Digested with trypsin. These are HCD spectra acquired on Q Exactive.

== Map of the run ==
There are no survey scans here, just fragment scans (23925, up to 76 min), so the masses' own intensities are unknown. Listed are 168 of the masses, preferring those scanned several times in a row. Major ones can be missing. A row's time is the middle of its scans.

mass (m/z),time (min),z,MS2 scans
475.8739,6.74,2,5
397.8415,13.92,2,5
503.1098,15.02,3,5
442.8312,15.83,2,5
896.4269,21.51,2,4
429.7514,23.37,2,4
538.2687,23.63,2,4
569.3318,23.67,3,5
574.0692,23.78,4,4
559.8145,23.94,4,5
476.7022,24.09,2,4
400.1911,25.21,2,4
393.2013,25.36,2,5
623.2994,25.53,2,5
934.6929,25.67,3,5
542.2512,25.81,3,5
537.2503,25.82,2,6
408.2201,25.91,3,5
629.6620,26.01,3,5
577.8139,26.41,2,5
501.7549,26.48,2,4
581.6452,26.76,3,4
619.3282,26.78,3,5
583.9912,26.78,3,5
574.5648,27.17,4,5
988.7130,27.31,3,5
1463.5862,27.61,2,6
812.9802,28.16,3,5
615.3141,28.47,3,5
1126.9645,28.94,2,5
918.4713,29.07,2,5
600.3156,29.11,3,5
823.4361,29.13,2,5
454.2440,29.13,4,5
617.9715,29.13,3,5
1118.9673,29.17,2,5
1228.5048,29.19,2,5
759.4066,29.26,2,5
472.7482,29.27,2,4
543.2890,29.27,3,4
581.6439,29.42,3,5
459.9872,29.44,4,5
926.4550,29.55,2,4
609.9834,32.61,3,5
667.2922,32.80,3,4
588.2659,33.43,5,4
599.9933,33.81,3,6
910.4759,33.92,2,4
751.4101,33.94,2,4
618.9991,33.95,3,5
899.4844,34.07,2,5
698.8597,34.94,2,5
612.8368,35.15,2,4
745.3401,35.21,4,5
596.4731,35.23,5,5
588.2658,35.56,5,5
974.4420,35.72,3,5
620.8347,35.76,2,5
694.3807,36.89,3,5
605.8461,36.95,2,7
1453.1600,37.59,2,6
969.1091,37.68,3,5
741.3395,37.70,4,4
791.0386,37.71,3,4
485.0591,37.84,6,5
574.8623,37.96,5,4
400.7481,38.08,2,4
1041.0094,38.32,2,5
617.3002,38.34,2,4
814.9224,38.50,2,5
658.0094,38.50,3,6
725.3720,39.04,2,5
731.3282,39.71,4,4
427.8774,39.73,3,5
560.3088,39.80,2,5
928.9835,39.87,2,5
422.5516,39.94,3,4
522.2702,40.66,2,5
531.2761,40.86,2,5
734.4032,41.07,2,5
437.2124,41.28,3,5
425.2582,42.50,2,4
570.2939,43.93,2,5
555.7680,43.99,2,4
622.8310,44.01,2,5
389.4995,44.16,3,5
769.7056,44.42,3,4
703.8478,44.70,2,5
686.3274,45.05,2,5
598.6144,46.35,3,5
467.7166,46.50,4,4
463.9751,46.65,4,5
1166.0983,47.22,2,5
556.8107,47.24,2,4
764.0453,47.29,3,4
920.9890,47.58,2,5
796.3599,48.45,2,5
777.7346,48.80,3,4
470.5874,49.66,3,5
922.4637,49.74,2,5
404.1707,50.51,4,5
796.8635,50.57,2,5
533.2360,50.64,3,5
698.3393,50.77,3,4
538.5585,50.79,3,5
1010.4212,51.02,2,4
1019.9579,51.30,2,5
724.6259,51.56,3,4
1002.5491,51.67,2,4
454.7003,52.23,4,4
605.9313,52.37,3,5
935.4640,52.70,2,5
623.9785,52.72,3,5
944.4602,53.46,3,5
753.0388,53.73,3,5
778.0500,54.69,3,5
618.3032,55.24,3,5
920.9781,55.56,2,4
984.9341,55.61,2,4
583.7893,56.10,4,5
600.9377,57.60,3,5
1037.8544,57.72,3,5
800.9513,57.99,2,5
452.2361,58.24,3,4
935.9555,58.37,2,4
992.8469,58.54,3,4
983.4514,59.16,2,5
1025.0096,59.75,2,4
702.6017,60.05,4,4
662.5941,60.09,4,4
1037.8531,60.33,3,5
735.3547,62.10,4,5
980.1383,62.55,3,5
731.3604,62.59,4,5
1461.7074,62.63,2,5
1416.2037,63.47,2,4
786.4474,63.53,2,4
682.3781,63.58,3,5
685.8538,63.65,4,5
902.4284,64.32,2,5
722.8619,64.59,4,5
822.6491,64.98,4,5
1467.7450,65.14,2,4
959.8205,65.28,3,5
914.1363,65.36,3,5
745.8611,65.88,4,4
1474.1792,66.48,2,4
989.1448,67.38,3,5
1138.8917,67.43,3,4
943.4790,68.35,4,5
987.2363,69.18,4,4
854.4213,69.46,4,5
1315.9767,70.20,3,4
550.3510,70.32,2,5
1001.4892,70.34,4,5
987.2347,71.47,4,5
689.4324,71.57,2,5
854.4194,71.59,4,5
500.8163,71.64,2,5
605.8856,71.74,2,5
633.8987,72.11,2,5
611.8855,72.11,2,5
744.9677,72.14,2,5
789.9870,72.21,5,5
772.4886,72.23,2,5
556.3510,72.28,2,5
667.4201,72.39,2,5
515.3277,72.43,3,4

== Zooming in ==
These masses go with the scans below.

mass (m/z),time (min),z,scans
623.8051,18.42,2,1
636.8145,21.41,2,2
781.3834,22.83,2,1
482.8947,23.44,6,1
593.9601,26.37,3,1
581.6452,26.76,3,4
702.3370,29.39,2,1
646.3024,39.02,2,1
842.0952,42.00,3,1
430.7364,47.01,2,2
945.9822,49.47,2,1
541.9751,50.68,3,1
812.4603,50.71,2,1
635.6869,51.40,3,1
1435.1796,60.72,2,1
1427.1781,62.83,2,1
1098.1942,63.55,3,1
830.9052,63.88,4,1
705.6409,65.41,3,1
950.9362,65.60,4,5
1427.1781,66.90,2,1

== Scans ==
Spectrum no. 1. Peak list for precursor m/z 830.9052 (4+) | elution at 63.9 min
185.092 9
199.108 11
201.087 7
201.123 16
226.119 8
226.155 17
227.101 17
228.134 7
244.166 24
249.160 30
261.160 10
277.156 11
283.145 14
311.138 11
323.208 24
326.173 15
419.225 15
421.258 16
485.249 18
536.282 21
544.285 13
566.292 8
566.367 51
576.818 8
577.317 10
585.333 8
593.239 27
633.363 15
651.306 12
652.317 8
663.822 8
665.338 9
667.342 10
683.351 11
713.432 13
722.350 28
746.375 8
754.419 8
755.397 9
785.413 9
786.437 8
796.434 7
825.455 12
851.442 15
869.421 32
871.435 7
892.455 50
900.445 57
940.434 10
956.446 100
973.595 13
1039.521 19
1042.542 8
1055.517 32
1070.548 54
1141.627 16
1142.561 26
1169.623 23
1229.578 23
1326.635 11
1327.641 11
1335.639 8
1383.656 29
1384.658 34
Leading candidate: ISRVEAEDLGVYYC[+57.0215]FQAS[+27.9949]HFPRTFGGGTK
Certainty: 30%
Runners-up: none
Fragment assignments: 419.225 is y5+ | 566.292 is y6+ | 667.342 is y7+ | 201.123 is b2+ | 585.333 is b5+ | 785.413 is b7+ | 900.445 is b8+ | 1070.548 is b10+ | 1169.623 is b11+ | 1327.641 is b22++ | 1141.627 is a11+

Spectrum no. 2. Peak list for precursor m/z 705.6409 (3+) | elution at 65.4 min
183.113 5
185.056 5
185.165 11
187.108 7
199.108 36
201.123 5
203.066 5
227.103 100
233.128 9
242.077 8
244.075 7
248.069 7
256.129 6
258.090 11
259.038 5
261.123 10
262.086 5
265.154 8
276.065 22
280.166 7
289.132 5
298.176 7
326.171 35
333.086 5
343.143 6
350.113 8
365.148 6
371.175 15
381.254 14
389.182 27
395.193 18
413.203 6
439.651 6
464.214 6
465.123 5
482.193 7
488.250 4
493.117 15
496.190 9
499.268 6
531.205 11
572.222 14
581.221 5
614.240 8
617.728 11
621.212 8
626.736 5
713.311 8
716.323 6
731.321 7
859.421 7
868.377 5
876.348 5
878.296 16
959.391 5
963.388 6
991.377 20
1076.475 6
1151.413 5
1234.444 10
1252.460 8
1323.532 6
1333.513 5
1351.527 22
Leading candidate: DC[+57.0215]GC[+57.0215]KPC[+57.0215]IC[+57.0215]TVPEVSSVF
Certainty: 99%
Runners-up: none
Fragment assignments: 265.154 is y2+ | 276.065 is b2+ | 333.086 is b3+ | 493.117 is b4+ | 621.212 is b5+ | 878.296 is b7+ | 439.651 is b7++ | 991.377 is b8+ | 496.190 is b8++ | 1151.413 is b9+ | 1252.460 is b10+ | 626.736 is b10++ | 1351.527 is b11+ | 1234.444 is b10-H2O+ | 617.728 is b10-H2O++ | 1333.513 is b11-H2O+ | 248.069 is a2+ | 465.123 is a4+ | 963.388 is a8+ | 1323.532 is a11+ | 280.166 is internal-TVP-H2O | 298.176 is internal-TVP | 326.171 is internal-VPE | 371.175 is internal-PC[+57.0215]I | 413.203 is internal-PEVS | 499.268 is internal-KPC[+57.0215]I | 531.205 is internal-PC[+57.0215]IC[+57.0215] | 731.321 is internal-PC[+57.0215]IC[+57.0215]TV

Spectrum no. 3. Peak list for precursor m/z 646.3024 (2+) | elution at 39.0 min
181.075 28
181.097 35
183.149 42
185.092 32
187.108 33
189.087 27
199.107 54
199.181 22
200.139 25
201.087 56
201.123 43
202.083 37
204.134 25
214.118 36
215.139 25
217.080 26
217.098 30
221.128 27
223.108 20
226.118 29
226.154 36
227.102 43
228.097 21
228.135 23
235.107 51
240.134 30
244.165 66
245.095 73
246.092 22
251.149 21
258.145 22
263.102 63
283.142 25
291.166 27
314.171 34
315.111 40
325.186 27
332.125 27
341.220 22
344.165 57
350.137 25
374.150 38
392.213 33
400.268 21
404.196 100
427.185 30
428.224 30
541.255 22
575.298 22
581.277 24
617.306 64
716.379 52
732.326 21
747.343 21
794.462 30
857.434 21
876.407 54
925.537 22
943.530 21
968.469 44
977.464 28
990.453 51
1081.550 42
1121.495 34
Leading candidate: GIMNC[+57.0215]VNVC[+57.0215]PK
Certainty: 99%
Runners-up: none
Fragment assignments: 244.165 is y2+ | 404.196 is y3+ | 617.306 is y5+ | 716.379 is y6+ | 876.407 is y7+ | 990.453 is y8+ | 1121.495 is y9+ | 226.154 is y2-H2O+

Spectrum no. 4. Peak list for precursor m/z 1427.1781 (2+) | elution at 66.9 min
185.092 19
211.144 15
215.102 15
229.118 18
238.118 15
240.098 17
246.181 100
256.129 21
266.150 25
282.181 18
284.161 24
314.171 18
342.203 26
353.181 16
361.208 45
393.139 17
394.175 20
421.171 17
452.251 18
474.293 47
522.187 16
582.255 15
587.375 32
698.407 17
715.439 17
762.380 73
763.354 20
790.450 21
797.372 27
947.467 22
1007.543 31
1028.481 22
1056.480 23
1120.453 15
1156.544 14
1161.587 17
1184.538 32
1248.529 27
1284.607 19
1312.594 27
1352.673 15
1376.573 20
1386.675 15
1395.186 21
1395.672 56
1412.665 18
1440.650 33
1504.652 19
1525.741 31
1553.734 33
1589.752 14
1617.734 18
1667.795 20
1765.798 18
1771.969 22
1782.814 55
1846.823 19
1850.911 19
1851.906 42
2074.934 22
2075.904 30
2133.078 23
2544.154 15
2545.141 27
Leading candidate: EMAEIRDQM[+15.9949]QQQLNDYEQLLDVK
Certainty: 85%
Runners-up: none
Fragment assignments: 246.181 is y2+ | 361.208 is y3+ | 474.293 is y4+ | 587.375 is y5+ | 715.439 is y6+ | 1007.543 is y8+ | 1248.529 is b10+ | 1504.652 is b12+ | 1617.734 is b13+ | 1846.823 is b15+ | 698.407 is y6-NH3+ | 1056.480 is b9-CH4SO+ | 1184.538 is b10-CH4SO+ | 1312.594 is b11-CH4SO+ | 1440.650 is b12-CH4SO+ | 1553.734 is b13-CH4SO+ | 1782.814 is b15-CH4SO+ | 2544.154 is b21-CH4SO+ | 314.171 is internal-AEI | 342.203 is internal-LLD | 393.139 is internal-NDY | 421.171 is internal-YEQ | 522.187 is internal-NDYE | 2545.141 is b21-CH4SO+ 13C

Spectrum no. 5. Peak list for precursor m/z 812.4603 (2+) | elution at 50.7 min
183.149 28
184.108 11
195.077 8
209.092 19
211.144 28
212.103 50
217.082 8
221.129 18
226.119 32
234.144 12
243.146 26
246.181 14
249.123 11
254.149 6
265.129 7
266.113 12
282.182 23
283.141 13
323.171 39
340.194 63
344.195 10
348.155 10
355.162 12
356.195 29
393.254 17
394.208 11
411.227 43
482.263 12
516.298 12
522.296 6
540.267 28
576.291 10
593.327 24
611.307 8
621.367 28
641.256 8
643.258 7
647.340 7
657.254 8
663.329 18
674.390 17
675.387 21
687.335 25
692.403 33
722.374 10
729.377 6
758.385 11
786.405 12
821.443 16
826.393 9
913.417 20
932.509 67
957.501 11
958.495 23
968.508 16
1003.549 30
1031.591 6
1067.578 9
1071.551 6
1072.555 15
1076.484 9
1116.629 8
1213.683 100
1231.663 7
Leading candidate: APNKPLAPLEAEFVK
Certainty: 99%
Runners-up: none
Fragment assignments: 246.181 is y2+ | 393.254 is y3+ | 522.296 is y4+ | 593.327 is y5+ | 722.374 is y6+ | 932.509 is y8+ | 1003.549 is y9+ | 1116.629 is y10+ | 1213.683 is y11+ | 283.141 is b3+ | 411.227 is b4+ | 621.367 is b6+ | 692.403 is b7+ | 1031.591 is b10+ | 516.298 is b10++ | 1231.663 is b12+ | 265.129 is b3-H2O+ | 266.113 is b3-NH3+ | 394.208 is b4-NH3+ | 674.390 is b7-H2O+ | 675.387 is b7-NH3+ | 282.182 is internal-PLA | 348.155 is internal-AEF | 540.267 is internal-PLEAE | 687.335 is internal-PLEAEF

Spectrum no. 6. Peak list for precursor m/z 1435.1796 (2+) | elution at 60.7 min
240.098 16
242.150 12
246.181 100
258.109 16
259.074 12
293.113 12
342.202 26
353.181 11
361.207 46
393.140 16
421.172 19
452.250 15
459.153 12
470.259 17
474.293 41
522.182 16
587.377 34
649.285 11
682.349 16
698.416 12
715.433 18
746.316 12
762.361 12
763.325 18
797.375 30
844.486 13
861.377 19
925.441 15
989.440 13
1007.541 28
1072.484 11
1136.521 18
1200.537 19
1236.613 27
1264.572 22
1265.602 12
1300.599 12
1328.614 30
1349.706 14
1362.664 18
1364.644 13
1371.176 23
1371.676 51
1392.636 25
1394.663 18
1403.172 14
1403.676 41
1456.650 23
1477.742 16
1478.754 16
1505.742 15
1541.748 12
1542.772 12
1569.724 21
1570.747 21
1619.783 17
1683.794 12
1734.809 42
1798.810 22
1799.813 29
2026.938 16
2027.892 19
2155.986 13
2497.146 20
Relative to scan 4, this peptide measures about 16.00 Da heavier. Shared peaks include scan 4's y2+, y3+, y4+, y5+, y6+ and y8+.
Leading candidate: EM[+15.9949]AEIRDQM[+15.9949]QQQLNDYEQLLDVK
Certainty: 99%
Runners-up: none
Fragment assignments: 246.181 is y2+ | 361.207 is y3+ | 474.293 is y4+ | 587.377 is y5+ | 715.433 is y6+ | 844.486 is y7+ | 1007.541 is y8+ | 1236.613 is y10+ | 1349.706 is y11+ | 1477.742 is y12+ | 861.377 is b7+ | 989.440 is b8+ | 698.416 is y6-NH3+ | 259.074 is b2-H2O+ | 459.153 is b4-H2O+ | 682.349 is b6-CH4SO+ | 797.375 is b7-CH4SO+ | 925.441 is b8-CH4SO+ | 1200.537 is b10-CH4SO+ | 1456.650 is b12-CH4SO+ | 1569.724 is b13-CH4SO+ | 1798.810 is b15-CH4SO+ | 1403.172 is precursor-CH4SO++ | 342.202 is internal-LLD | 393.140 is internal-NDY | 421.172 is internal-YEQ | 470.259 is internal-QLLD | 522.182 is internal-NDYE | 1403.676 is precursor-CH4SO++ 13C | 1478.754 is y12+ 13C | 1799.813 is b15-CH4SO+ 13C

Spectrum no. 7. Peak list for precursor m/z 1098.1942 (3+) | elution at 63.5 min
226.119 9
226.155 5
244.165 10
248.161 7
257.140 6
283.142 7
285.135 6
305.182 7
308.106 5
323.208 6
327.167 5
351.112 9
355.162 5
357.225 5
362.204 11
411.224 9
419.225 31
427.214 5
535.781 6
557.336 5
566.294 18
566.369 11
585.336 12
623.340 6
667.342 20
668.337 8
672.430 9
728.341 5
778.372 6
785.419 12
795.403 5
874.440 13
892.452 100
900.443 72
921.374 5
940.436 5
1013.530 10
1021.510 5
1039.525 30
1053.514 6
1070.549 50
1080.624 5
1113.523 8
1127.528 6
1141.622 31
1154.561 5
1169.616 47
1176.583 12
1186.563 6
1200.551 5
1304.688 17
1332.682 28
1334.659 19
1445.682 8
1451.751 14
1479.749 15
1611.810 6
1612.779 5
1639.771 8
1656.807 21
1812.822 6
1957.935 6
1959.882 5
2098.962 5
Leading candidate: ISRVEAEDLGVYYC[+57.0215]FQASHFPRTFGGGTK
Certainty: 90%
Runners-up: none
Fragment assignments: 248.161 is y2+ | 305.182 is y3+ | 362.204 is y4+ | 419.225 is y5+ | 566.294 is y6+ | 667.342 is y7+ | 357.225 is b3+ | 585.336 is b5+ | 785.419 is b7+ | 900.443 is b8+ | 1013.530 is b9+ | 1070.549 is b10+ | 535.781 is b10++ | 1169.616 is b11+ | 1332.682 is b12+ | 1113.523 is b19++ | 1053.514 is b10-NH3+ | 1141.622 is a11+ | 1304.688 is a12+ | 257.140 is internal-HF-CO | 285.135 is internal-HF | 308.106 is internal-C[+57.0215]F

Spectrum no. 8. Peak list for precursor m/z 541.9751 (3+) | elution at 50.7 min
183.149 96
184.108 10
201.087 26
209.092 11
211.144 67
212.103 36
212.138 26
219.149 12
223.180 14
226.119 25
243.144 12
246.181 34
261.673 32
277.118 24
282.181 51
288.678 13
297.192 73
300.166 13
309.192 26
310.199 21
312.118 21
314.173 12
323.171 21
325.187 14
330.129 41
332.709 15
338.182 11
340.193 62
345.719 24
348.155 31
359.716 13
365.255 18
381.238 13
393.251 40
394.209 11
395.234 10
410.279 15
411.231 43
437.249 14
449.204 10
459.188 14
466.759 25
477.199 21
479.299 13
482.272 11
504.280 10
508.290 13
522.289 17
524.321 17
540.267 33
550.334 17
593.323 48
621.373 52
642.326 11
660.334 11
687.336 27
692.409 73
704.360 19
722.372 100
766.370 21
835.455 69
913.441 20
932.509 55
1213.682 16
The same neutral mass as scan 5, at another charge and at about the same time. The peaks in common include that scan's b6+, b7+, y2+, y3+, y4+, y6+, y8+ and y11+.
Leading candidate: APNKPLAPLEAEFVK
Certainty: 99%
Runners-up: none
Fragment assignments: 246.181 is y2+ | 393.251 is y3+ | 522.289 is y4+ | 722.372 is y6+ | 835.455 is y7+ | 932.509 is y8+ | 466.759 is y8++ | 1213.682 is y11+ | 411.231 is b4+ | 508.290 is b5+ | 621.373 is b6+ | 692.409 is b7+ | 395.234 is b8++ | 504.280 is y4-H2O+ | 704.360 is y6-H2O+ | 394.209 is b4-NH3+ | 282.181 is internal-PLA | 312.118 is internal-EAE-H2O | 314.173 is internal-LEA | 330.129 is internal-EAE | 348.155 is internal-AEF | 410.279 is internal-KPLA | 437.249 is internal-PNKP | 477.199 is internal-EAEF | 540.267 is internal-PLEAE | 550.334 is internal-PNKPL | 687.336 is internal-PLEAEF

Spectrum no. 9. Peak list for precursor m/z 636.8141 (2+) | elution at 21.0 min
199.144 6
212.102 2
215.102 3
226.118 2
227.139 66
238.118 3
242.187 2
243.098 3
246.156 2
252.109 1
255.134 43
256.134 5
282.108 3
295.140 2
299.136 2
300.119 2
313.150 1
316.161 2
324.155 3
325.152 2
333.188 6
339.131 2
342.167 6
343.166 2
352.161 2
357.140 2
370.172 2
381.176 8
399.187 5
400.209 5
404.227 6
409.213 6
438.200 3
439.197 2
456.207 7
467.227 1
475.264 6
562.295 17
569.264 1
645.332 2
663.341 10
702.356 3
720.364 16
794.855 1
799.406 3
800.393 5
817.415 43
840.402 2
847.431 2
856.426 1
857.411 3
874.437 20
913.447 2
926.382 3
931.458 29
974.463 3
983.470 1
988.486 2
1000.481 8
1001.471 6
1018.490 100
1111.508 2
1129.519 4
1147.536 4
Leading candidate: [+26.0157]-VESGGPGTSAASAR
Certainty: 85%
Runners-up: none
Fragment assignments: 246.156 is y2+ | 333.188 is y3+ | 404.227 is y4+ | 475.264 is y5+ | 562.295 is y6+ | 663.341 is y7+ | 720.364 is y8+ | 817.415 is y9+ | 409.213 is y9++ | 874.437 is y10+ | 931.458 is y11+ | 1018.490 is y12+ | 1147.536 is y13+ | 255.134 is b2+ | 342.167 is b3+ | 399.187 is b4+ | 456.207 is b5+ | 316.161 is y3-NH3+ | 645.332 is y7-H2O+ | 702.356 is y8-H2O+ | 799.406 is y9-H2O+ | 800.393 is y9-NH3+ | 400.209 is y9-H2O++ | 856.426 is y10-H2O+ | 857.411 is y10-NH3+ | 913.447 is y11-H2O+ | 1000.481 is y12-H2O+ | 1001.471 is y12-NH3+ | 1129.519 is y13-H2O+ | 324.155 is b3-H2O+ | 381.176 is b4-H2O+ | 438.200 is b5-H2O+ | 227.139 is a2+ | 212.102 is internal-GGP | 299.136 is internal-SGGP | 313.150 is internal-GPGT

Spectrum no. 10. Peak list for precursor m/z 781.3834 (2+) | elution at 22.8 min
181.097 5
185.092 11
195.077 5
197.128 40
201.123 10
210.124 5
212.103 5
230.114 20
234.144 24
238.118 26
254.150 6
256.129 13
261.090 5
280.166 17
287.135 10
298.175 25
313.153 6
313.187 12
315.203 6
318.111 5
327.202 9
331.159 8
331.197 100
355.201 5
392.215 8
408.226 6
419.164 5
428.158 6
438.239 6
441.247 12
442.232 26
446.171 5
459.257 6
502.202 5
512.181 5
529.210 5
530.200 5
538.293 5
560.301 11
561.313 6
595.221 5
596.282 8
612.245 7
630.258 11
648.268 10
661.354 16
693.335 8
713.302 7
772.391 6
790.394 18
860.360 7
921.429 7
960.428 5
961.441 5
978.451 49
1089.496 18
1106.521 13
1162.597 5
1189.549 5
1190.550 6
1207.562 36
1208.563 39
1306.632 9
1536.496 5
Leading candidate: GTPVTQGMETTQPSK
Certainty: 99%
Runners-up: none
Fragment assignments: 234.144 is y2+ | 331.197 is y3+ | 459.257 is y4+ | 560.301 is y5+ | 661.354 is y6+ | 790.394 is y7+ | 921.429 is y8+ | 978.451 is y9+ | 1106.521 is y10+ | 1207.562 is y11+ | 1306.632 is y12+ | 256.129 is b3+ | 355.201 is b4+ | 313.187 is y3-H2O+ | 441.247 is y4-H2O+ | 442.232 is y4-NH3+ | 772.391 is y7-H2O+ | 961.441 is y9-NH3+ | 1089.496 is y10-NH3+ | 1189.549 is y11-H2O+ | 1190.550 is y11-NH3+ | 693.335 is y13-H2O++ | 238.118 is b3-H2O+ | 438.239 is b5-H2O+ | 327.202 is a4+ | 185.092 is internal-PS | 197.128 is internal-PV | 201.123 is internal-VT | 212.103 is internal-TQ-H2O | 230.114 is internal-TQ | 261.090 is internal-ME | 280.166 is internal-TPV-H2O | 287.135 is internal-TQG | 298.175 is internal-TPV | 313.153 is internal-QPS | 318.111 is internal-GME | 331.159 is internal-TTQ | 446.171 is internal-QGME | 1208.563 is y11+ 13C

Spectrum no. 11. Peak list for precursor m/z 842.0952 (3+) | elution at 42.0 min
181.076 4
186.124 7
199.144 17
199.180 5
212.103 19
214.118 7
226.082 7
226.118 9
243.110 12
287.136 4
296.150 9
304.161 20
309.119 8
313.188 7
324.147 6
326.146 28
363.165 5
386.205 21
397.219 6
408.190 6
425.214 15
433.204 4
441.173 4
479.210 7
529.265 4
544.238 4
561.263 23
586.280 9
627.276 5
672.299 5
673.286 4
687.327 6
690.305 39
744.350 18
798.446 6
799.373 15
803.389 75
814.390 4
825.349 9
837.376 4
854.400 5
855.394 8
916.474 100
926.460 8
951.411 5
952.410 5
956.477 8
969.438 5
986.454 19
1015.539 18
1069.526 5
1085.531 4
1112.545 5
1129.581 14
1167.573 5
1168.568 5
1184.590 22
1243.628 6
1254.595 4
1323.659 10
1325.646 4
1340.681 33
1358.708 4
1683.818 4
Leading candidate: VVNQGTGK[+57.0215]DLDPNNVIIEQEER
Certainty: 65%
Runners-up: none
Fragment assignments: 304.161 is y2+ | 433.204 is y3+ | 561.263 is y4+ | 690.305 is y5+ | 803.389 is y6+ | 916.474 is y7+ | 1015.539 is y8+ | 1129.581 is y9+ | 1243.628 is y10+ | 1340.681 is y11+ | 1683.818 is y14+ | 199.144 is b2+ | 313.188 is b3+ | 956.477 is b9+ | 1184.590 is b11+ | 287.136 is y2-NH3+ | 544.238 is y4-NH3+ | 672.299 is y5-H2O+ | 1323.659 is y11-NH3+ | 926.460 is y15-NH3++ | 1167.573 is b11-NH3+ | 186.124 is internal-VN-CO | 212.103 is internal-PN | 214.118 is internal-VN | 243.110 is internal-NQ | 326.146 is internal-PNN | 425.214 is internal-PNNV | 441.173 is internal-DPNN | 529.265 is internal-K[+57.0215]DLD | 1168.568 is b11-NH3+ 13C

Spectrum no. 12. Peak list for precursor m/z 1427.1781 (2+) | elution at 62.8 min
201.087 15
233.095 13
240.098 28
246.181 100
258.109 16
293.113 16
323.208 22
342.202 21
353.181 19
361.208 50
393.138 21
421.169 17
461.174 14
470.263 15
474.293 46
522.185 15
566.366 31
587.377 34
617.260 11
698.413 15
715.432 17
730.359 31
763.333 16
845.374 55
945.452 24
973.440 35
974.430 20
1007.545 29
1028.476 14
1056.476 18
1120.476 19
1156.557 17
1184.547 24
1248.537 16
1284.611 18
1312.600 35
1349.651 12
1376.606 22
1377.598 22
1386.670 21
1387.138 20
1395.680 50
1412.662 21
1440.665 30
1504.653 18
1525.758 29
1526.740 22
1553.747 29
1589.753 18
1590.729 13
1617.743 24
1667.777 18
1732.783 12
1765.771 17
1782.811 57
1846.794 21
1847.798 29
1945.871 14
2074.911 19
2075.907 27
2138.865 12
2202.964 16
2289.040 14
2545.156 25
The same precursor as scan 4, but 4 min earlier. The peaks in common include scan 4's b13+, b15+, y2+, y3+, y4+, y5+, y6+ and y8+.
Leading candidate: EMAEIRDQM[+15.9949]QQQLNDYEQLLDVK
Certainty: 99%
Runners-up: none
Fragment assignments: 246.181 is y2+ | 361.208 is y3+ | 474.293 is y4+ | 587.377 is y5+ | 715.432 is y6+ | 1007.545 is y8+ | 461.174 is b4+ | 730.359 is b6+ | 845.374 is b7+ | 973.440 is b8+ | 1120.476 is b9+ | 1248.537 is b10+ | 1376.606 is b11+ | 1504.653 is b12+ | 1617.743 is b13+ | 1846.794 is b15+ | 698.413 is y6-NH3+ | 1056.476 is b9-CH4SO+ | 1312.600 is b11-CH4SO+ | 1440.665 is b12-CH4SO+ | 1553.747 is b13-CH4SO+ | 1667.777 is b14-CH4SO+ | 1782.811 is b15-CH4SO+ | 1945.871 is b16-CH4SO+ | 2074.911 is b17-CH4SO+ | 2202.964 is b18-CH4SO+ | 233.095 is a2+ | 945.452 is a8+ | 1589.753 is a13+ | 342.202 is internal-LLD | 393.138 is internal-NDY | 470.263 is internal-QLLD | 522.185 is internal-NDYE | 1377.598 is b11+ 13C | 1847.798 is b15+ 13C | 2075.907 is b17-CH4SO+ 13C

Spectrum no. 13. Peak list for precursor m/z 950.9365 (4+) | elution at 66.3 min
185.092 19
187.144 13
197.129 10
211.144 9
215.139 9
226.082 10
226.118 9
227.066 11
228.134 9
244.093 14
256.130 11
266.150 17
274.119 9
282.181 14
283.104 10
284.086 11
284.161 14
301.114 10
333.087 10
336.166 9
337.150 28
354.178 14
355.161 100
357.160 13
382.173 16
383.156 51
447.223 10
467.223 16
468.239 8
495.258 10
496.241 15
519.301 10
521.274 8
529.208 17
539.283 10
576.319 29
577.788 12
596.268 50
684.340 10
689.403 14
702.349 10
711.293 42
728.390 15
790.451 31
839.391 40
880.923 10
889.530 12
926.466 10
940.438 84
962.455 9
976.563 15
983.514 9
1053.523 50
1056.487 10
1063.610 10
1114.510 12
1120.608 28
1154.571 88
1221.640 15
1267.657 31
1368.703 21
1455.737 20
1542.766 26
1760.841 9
Leading candidate: not identified

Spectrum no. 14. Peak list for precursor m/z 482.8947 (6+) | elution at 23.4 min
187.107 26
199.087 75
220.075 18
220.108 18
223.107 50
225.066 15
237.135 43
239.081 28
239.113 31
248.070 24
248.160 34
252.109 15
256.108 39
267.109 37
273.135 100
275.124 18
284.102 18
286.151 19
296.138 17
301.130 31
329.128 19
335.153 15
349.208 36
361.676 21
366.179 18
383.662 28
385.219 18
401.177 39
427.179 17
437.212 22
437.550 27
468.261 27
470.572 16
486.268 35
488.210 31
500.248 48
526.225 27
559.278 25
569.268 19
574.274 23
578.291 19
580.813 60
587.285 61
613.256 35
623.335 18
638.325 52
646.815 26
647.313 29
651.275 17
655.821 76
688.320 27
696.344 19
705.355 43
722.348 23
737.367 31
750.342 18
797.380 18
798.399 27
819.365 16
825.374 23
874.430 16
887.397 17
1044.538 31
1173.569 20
Leading candidate: NWVERN[+0.9840]SYSC[+57.0215]SVVHEGLHNHHTTK
Certainty: 75%
Runners-up: NWVER[+0.9840]NSYSC[+57.0215]SVVHEGLHNHHTTK (10%)
Fragment assignments for the first candidate: 248.160 is y2+ | 349.208 is y3+ | 486.268 is y4+ | 737.367 is y6+ | 874.430 is y7+ | 1044.538 is y9+ | 1173.569 is y10+ | 587.285 is y10++ | 655.821 is y11++ | 437.550 is y11+++ | 705.355 is y12++ | 470.572 is y12+++ | 798.399 is y14++ | 301.130 is b2+ | 887.397 is b7+ | 468.261 is y4-H2O+ | 578.291 is y10-H2O++ | 646.815 is y11-H2O++ | 647.313 is y11-NH3++ | 696.344 is y12-H2O++ | 284.102 is b2-NH3+ | 273.135 is a2+ | 366.179 is internal-VHE | 385.219 is internal-VER | 401.177 is internal-ERN[+0.9840] | 437.212 is internal-HEGL | 488.210 is internal-ERN[+0.9840]S | 500.248 is internal-VERN[+0.9840] | 526.225 is internal-HNHH

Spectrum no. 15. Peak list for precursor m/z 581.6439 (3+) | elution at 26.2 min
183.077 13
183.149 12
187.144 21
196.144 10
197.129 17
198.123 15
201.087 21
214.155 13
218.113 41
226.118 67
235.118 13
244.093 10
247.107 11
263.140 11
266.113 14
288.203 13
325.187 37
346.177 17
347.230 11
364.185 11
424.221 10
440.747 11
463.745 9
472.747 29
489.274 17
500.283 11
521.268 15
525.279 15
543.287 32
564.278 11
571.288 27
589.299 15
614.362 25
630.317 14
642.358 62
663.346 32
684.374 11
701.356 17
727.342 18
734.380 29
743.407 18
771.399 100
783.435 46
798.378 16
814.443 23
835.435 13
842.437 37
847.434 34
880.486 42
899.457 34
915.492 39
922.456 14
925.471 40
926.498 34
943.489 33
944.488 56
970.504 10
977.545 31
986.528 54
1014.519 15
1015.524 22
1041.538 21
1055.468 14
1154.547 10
Leading candidate: PQVYTIPPPKEQM[+15.9949]AK
Certainty: 80%
Runners-up: PQVYTIPPP[+15.9949]KEQMAK (10%)
Fragment assignments for the first candidate: 847.434 is y7+ | 424.221 is y7++ | 944.488 is y8+ | 472.747 is y8++ | 1041.538 is y9+ | 226.118 is b2+ | 325.187 is b3+ | 589.299 is b5+ | 783.435 is y7-CH4SO+ | 880.486 is y8-CH4SO+ | 440.747 is y8-CH4SO++ | 463.745 is y8-H2O++ | 977.545 is y9-CH4SO+ | 701.356 is y12-NH3++ | 571.288 is b5-H2O+ | 684.374 is b6-H2O+ | 198.123 is a2+ | 346.177 is internal-VYT-H2O | 364.185 is internal-VYT | 727.342 is internal-PPKEQM[+15.9949]

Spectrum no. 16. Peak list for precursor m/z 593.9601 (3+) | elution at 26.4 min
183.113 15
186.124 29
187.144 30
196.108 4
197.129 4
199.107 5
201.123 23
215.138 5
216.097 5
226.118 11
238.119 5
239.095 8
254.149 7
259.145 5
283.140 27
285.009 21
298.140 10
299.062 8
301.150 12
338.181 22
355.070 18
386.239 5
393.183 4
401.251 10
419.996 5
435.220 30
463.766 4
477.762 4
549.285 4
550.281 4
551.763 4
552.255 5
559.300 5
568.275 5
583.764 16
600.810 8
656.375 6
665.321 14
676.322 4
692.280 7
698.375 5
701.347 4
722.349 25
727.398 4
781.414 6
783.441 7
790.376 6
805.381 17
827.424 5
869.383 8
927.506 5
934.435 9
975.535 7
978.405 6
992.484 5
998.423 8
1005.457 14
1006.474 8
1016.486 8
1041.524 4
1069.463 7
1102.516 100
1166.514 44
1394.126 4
Leading candidate: VTIDGKPAEM[+15.9949]GPTEYR
Certainty: 99%
Runners-up: none
Fragment assignments: 338.181 is y2+ | 568.275 is y4+ | 665.321 is y5+ | 722.349 is y6+ | 869.383 is y7+ | 998.423 is y8+ | 1069.463 is y9+ | 1166.514 is y10+ | 583.764 is y10++ | 676.322 is y12++ | 790.376 is y14++ | 201.123 is b2+ | 805.381 is y7-CH4SO+ | 1102.516 is y10-CH4SO+ | 551.763 is y10-CH4SO++ | 183.113 is b2-H2O+ | 298.140 is internal-PAE | 301.150 is internal-DGK

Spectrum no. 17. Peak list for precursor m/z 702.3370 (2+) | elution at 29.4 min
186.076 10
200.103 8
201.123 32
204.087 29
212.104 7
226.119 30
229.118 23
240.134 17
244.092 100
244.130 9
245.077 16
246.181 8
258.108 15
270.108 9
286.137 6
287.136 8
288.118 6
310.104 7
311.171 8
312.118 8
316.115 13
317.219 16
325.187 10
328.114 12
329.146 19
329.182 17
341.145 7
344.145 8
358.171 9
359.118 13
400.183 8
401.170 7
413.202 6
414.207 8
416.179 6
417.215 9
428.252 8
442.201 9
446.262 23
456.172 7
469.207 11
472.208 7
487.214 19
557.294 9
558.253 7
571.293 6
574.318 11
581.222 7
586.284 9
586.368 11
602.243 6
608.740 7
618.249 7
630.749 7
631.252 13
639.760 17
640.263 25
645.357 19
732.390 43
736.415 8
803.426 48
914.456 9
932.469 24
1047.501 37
Leading candidate: AGDLDEASAQEAVK
Certainty: 99%
Runners-up: none
Fragment assignments: 246.181 is y2+ | 317.219 is y3+ | 446.262 is y4+ | 574.318 is y5+ | 645.357 is y6+ | 732.390 is y7+ | 803.426 is y8+ | 932.469 is y9+ | 1047.501 is y10+ | 244.092 is b3+ | 472.208 is b5+ | 428.252 is y4-H2O+ | 557.294 is y5-NH3+ | 914.456 is y9-H2O+ | 270.108 is internal-EAS-H2O | 287.136 is internal-SAQ | 288.118 is internal-EAS | 316.115 is internal-DEA | 329.146 is internal-AQE | 344.145 is internal-DLD | 358.171 is internal-ASAQ | 400.183 is internal-AQEA | 401.170 is internal-GDLD | 416.179 is internal-SAQE

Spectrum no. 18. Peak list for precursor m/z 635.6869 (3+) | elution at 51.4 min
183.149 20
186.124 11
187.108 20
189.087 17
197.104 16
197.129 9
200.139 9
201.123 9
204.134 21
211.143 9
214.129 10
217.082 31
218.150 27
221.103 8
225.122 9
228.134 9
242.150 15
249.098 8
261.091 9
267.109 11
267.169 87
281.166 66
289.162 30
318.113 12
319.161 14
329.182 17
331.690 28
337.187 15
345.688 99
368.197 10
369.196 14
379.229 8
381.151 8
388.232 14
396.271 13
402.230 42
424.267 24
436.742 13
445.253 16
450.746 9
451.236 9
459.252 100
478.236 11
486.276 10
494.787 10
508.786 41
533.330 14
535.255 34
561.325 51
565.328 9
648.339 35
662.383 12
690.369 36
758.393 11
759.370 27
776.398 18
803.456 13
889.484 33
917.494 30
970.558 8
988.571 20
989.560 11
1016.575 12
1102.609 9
Leading candidate: GRPLHELNVLQLGMEAK
Certainty: 99%
Runners-up: none
Fragment assignments: 218.150 is y2+ | 478.236 is y4+ | 535.255 is y5+ | 648.339 is y6+ | 776.398 is y7+ | 889.484 is y8+ | 214.129 is b2+ | 424.267 is b4+ | 561.325 is b5+ | 281.166 is b5++ | 690.369 is b6+ | 345.688 is b6++ | 803.456 is b7+ | 402.230 is b7++ | 917.494 is b8+ | 459.252 is b8++ | 1016.575 is b9+ | 508.786 is b9++ | 565.328 is b10++ | 200.139 is y2-H2O+ | 201.123 is y2-NH3+ | 329.182 is y3-H2O+ | 758.393 is y7-H2O+ | 759.370 is y7-NH3+ | 197.104 is b2-NH3+ | 396.271 is a4+ | 533.330 is a5+ | 988.571 is a9+ | 183.149 is internal-PL-CO | 211.143 is internal-PL | 228.134 is internal-LN | 242.150 is internal-LQ | 249.098 is internal-HE-H2O | 261.091 is internal-ME | 267.109 is internal-HE | 318.113 is internal-GME

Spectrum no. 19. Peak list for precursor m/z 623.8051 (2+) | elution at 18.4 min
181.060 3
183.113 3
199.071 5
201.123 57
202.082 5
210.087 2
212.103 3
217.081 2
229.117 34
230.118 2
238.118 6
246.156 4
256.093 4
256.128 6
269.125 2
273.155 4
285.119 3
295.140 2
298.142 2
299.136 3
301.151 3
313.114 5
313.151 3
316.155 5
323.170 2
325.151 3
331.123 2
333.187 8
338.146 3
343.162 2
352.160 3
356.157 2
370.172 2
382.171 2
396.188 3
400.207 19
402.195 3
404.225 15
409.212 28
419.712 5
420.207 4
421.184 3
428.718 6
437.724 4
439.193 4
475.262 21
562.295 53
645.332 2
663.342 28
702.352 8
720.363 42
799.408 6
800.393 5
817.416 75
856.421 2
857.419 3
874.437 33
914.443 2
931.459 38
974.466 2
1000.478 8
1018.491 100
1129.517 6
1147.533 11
Compared with scan 9, this peptide measures about 26.02 Da lighter. Recurring here: that scan's y7+, y8+, y9+, y9++, y10+, y11+, y12+ and y13+. Shifted by that mass: that scan's b2+ to 229.117.
Leading candidate: VESGGPGTSAASAR
Certainty: 99%
Runners-up: none
Fragment assignments: 246.156 is y2+ | 333.187 is y3+ | 404.225 is y4+ | 475.262 is y5+ | 562.295 is y6+ | 663.342 is y7+ | 720.363 is y8+ | 817.416 is y9+ | 409.212 is y9++ | 874.437 is y10+ | 437.724 is y10++ | 931.459 is y11+ | 1018.491 is y12+ | 1147.533 is y13+ | 229.117 is b2+ | 645.332 is y7-H2O+ | 323.170 is y7-H2O++ | 702.352 is y8-H2O+ | 799.408 is y9-H2O+ | 800.393 is y9-NH3+ | 400.207 is y9-H2O++ | 856.421 is y10-H2O+ | 857.419 is y10-NH3+ | 428.718 is y10-H2O++ | 1000.478 is y12-H2O+ | 1129.517 is y13-H2O+ | 298.142 is b3-H2O+ | 201.123 is a2+ | 199.071 is internal-ES-H2O | 202.082 is internal-SGG | 212.103 is internal-GGP | 217.081 is internal-ES | 238.118 is internal-PGT-H2O | 256.128 is internal-PGT | 269.125 is internal-GGPG | 299.136 is internal-SGGP | 301.151 is internal-AASA | 313.151 is internal-GPGT | 331.123 is internal-ESGG | 343.162 is internal-PGTS | 230.118 is b2+ 13C

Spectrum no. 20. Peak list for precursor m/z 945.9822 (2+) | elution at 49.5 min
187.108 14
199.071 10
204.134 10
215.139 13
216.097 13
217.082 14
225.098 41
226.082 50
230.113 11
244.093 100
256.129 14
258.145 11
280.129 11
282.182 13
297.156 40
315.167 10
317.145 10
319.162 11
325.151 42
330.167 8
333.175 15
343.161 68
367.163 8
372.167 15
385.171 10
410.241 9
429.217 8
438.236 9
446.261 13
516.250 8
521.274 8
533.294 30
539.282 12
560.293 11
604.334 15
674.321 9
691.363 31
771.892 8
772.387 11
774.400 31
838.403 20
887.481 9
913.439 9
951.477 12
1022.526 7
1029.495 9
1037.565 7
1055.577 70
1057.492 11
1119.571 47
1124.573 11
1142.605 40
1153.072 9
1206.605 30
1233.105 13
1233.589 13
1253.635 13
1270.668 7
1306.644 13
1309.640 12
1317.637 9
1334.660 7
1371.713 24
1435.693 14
Leading candidate: ENVLTQSPAIM[+15.9949]SASLGEK
Certainty: 99%
Runners-up: none
Fragment assignments: 333.175 is y3+ | 446.261 is y4+ | 533.294 is y5+ | 604.334 is y6+ | 691.363 is y7+ | 838.403 is y8+ | 951.477 is y9+ | 1022.526 is y10+ | 1119.571 is y11+ | 560.293 is y11++ | 1206.605 is y12+ | 1334.660 is y13+ | 1435.693 is y14+ | 244.093 is b2+ | 343.161 is b3+ | 772.387 is b7+ | 258.145 is y2-H2O+ | 774.400 is y8-CH4SO+ | 887.481 is y9-CH4SO+ | 1055.577 is y11-CH4SO+ | 1142.605 is y12-CH4SO+ | 1270.668 is y13-CH4SO+ | 1317.637 is y13-NH3+ | 1371.713 is y14-CH4SO+ | 226.082 is b2-H2O+ | 325.151 is b3-H2O+ | 438.236 is b4-H2O+ | 539.282 is b5-H2O+ | 216.097 is a2+ | 315.167 is a3+ | 215.139 is internal-LT | 230.113 is internal-TQ | 256.129 is internal-SPA | 282.182 is internal-PAI | 317.145 is internal-TQS | 429.217 is internal-PAIM[+15.9949] | 516.250 is internal-PAIM[+15.9949]S

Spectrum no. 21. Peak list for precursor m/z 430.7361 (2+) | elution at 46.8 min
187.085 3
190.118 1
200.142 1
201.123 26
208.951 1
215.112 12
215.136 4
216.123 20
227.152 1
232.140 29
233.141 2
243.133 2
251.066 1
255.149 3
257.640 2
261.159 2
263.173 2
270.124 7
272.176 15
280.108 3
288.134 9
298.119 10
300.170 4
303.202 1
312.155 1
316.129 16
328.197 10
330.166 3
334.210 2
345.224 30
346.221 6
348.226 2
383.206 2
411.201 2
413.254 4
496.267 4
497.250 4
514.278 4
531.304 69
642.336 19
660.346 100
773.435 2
Leading candidate: SLEWIGR
Certainty: 99%
Runners-up: none
Fragment assignments: 232.140 is y2+ | 345.224 is y3+ | 531.304 is y4+ | 660.346 is y5+ | 773.435 is y6+ | 201.123 is b2+ | 330.166 is b3+ | 215.112 is y2-NH3+ | 328.197 is y3-NH3+ | 514.278 is y4-NH3+ | 257.640 is y4-NH3++ | 642.336 is y5-H2O+ | 312.155 is b3-H2O+ | 243.133 is internal-LE | 272.176 is internal-WI-CO | 288.134 is internal-EW-CO | 298.119 is internal-EW-H2O | 300.170 is internal-WI | 316.129 is internal-EW

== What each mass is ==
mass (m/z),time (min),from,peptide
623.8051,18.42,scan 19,VESGGPGTSAASAR
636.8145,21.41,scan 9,[+26.0157]-VESGGPGTSAASAR
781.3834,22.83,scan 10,GTPVTQGMETTQPSK
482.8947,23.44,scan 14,NWVERN[+0.9840]SYSC[+57.0215]SVVHEGLHNHHTTK (site uncertain)
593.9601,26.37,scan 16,VTIDGKPAEM[+15.9949]GPTEYR
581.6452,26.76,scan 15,PQVYTIPPPKEQM[+15.9949]AK (site uncertain)
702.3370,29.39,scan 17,AGDLDEASAQEAVK
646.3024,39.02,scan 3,GIMNC[+57.0215]VNVC[+57.0215]PK
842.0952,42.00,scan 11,VVNQGTGK[+57.0215]DLDPNNVIIEQEER (uncertain)
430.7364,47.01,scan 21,SLEWIGR
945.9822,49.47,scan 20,ENVLTQSPAIM[+15.9949]SASLGEK
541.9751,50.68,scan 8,APNKPLAPLEAEFVK
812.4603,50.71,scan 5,APNKPLAPLEAEFVK
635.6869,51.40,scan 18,GRPLHELNVLQLGMEAK
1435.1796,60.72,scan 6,EM[+15.9949]AEIRDQM[+15.9949]QQQLNDYEQLLDVK
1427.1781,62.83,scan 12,EMAEIRDQM[+15.9949]QQQLNDYEQLLDVK
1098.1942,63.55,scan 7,ISRVEAEDLGVYYC[+57.0215]FQASHFPRTFGGGTK
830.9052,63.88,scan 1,ISRVEAEDLGVYYC[+57.0215]FQAS[+27.9949]HFPRTFGGGTK (only a guess)
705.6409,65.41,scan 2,DC[+57.0215]GC[+57.0215]KPC[+57.0215]IC[+57.0215]TVPEVSSVF
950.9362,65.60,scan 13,not assigned
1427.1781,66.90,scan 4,EMAEIRDQM[+15.9949]QQQLNDYEQLLDVK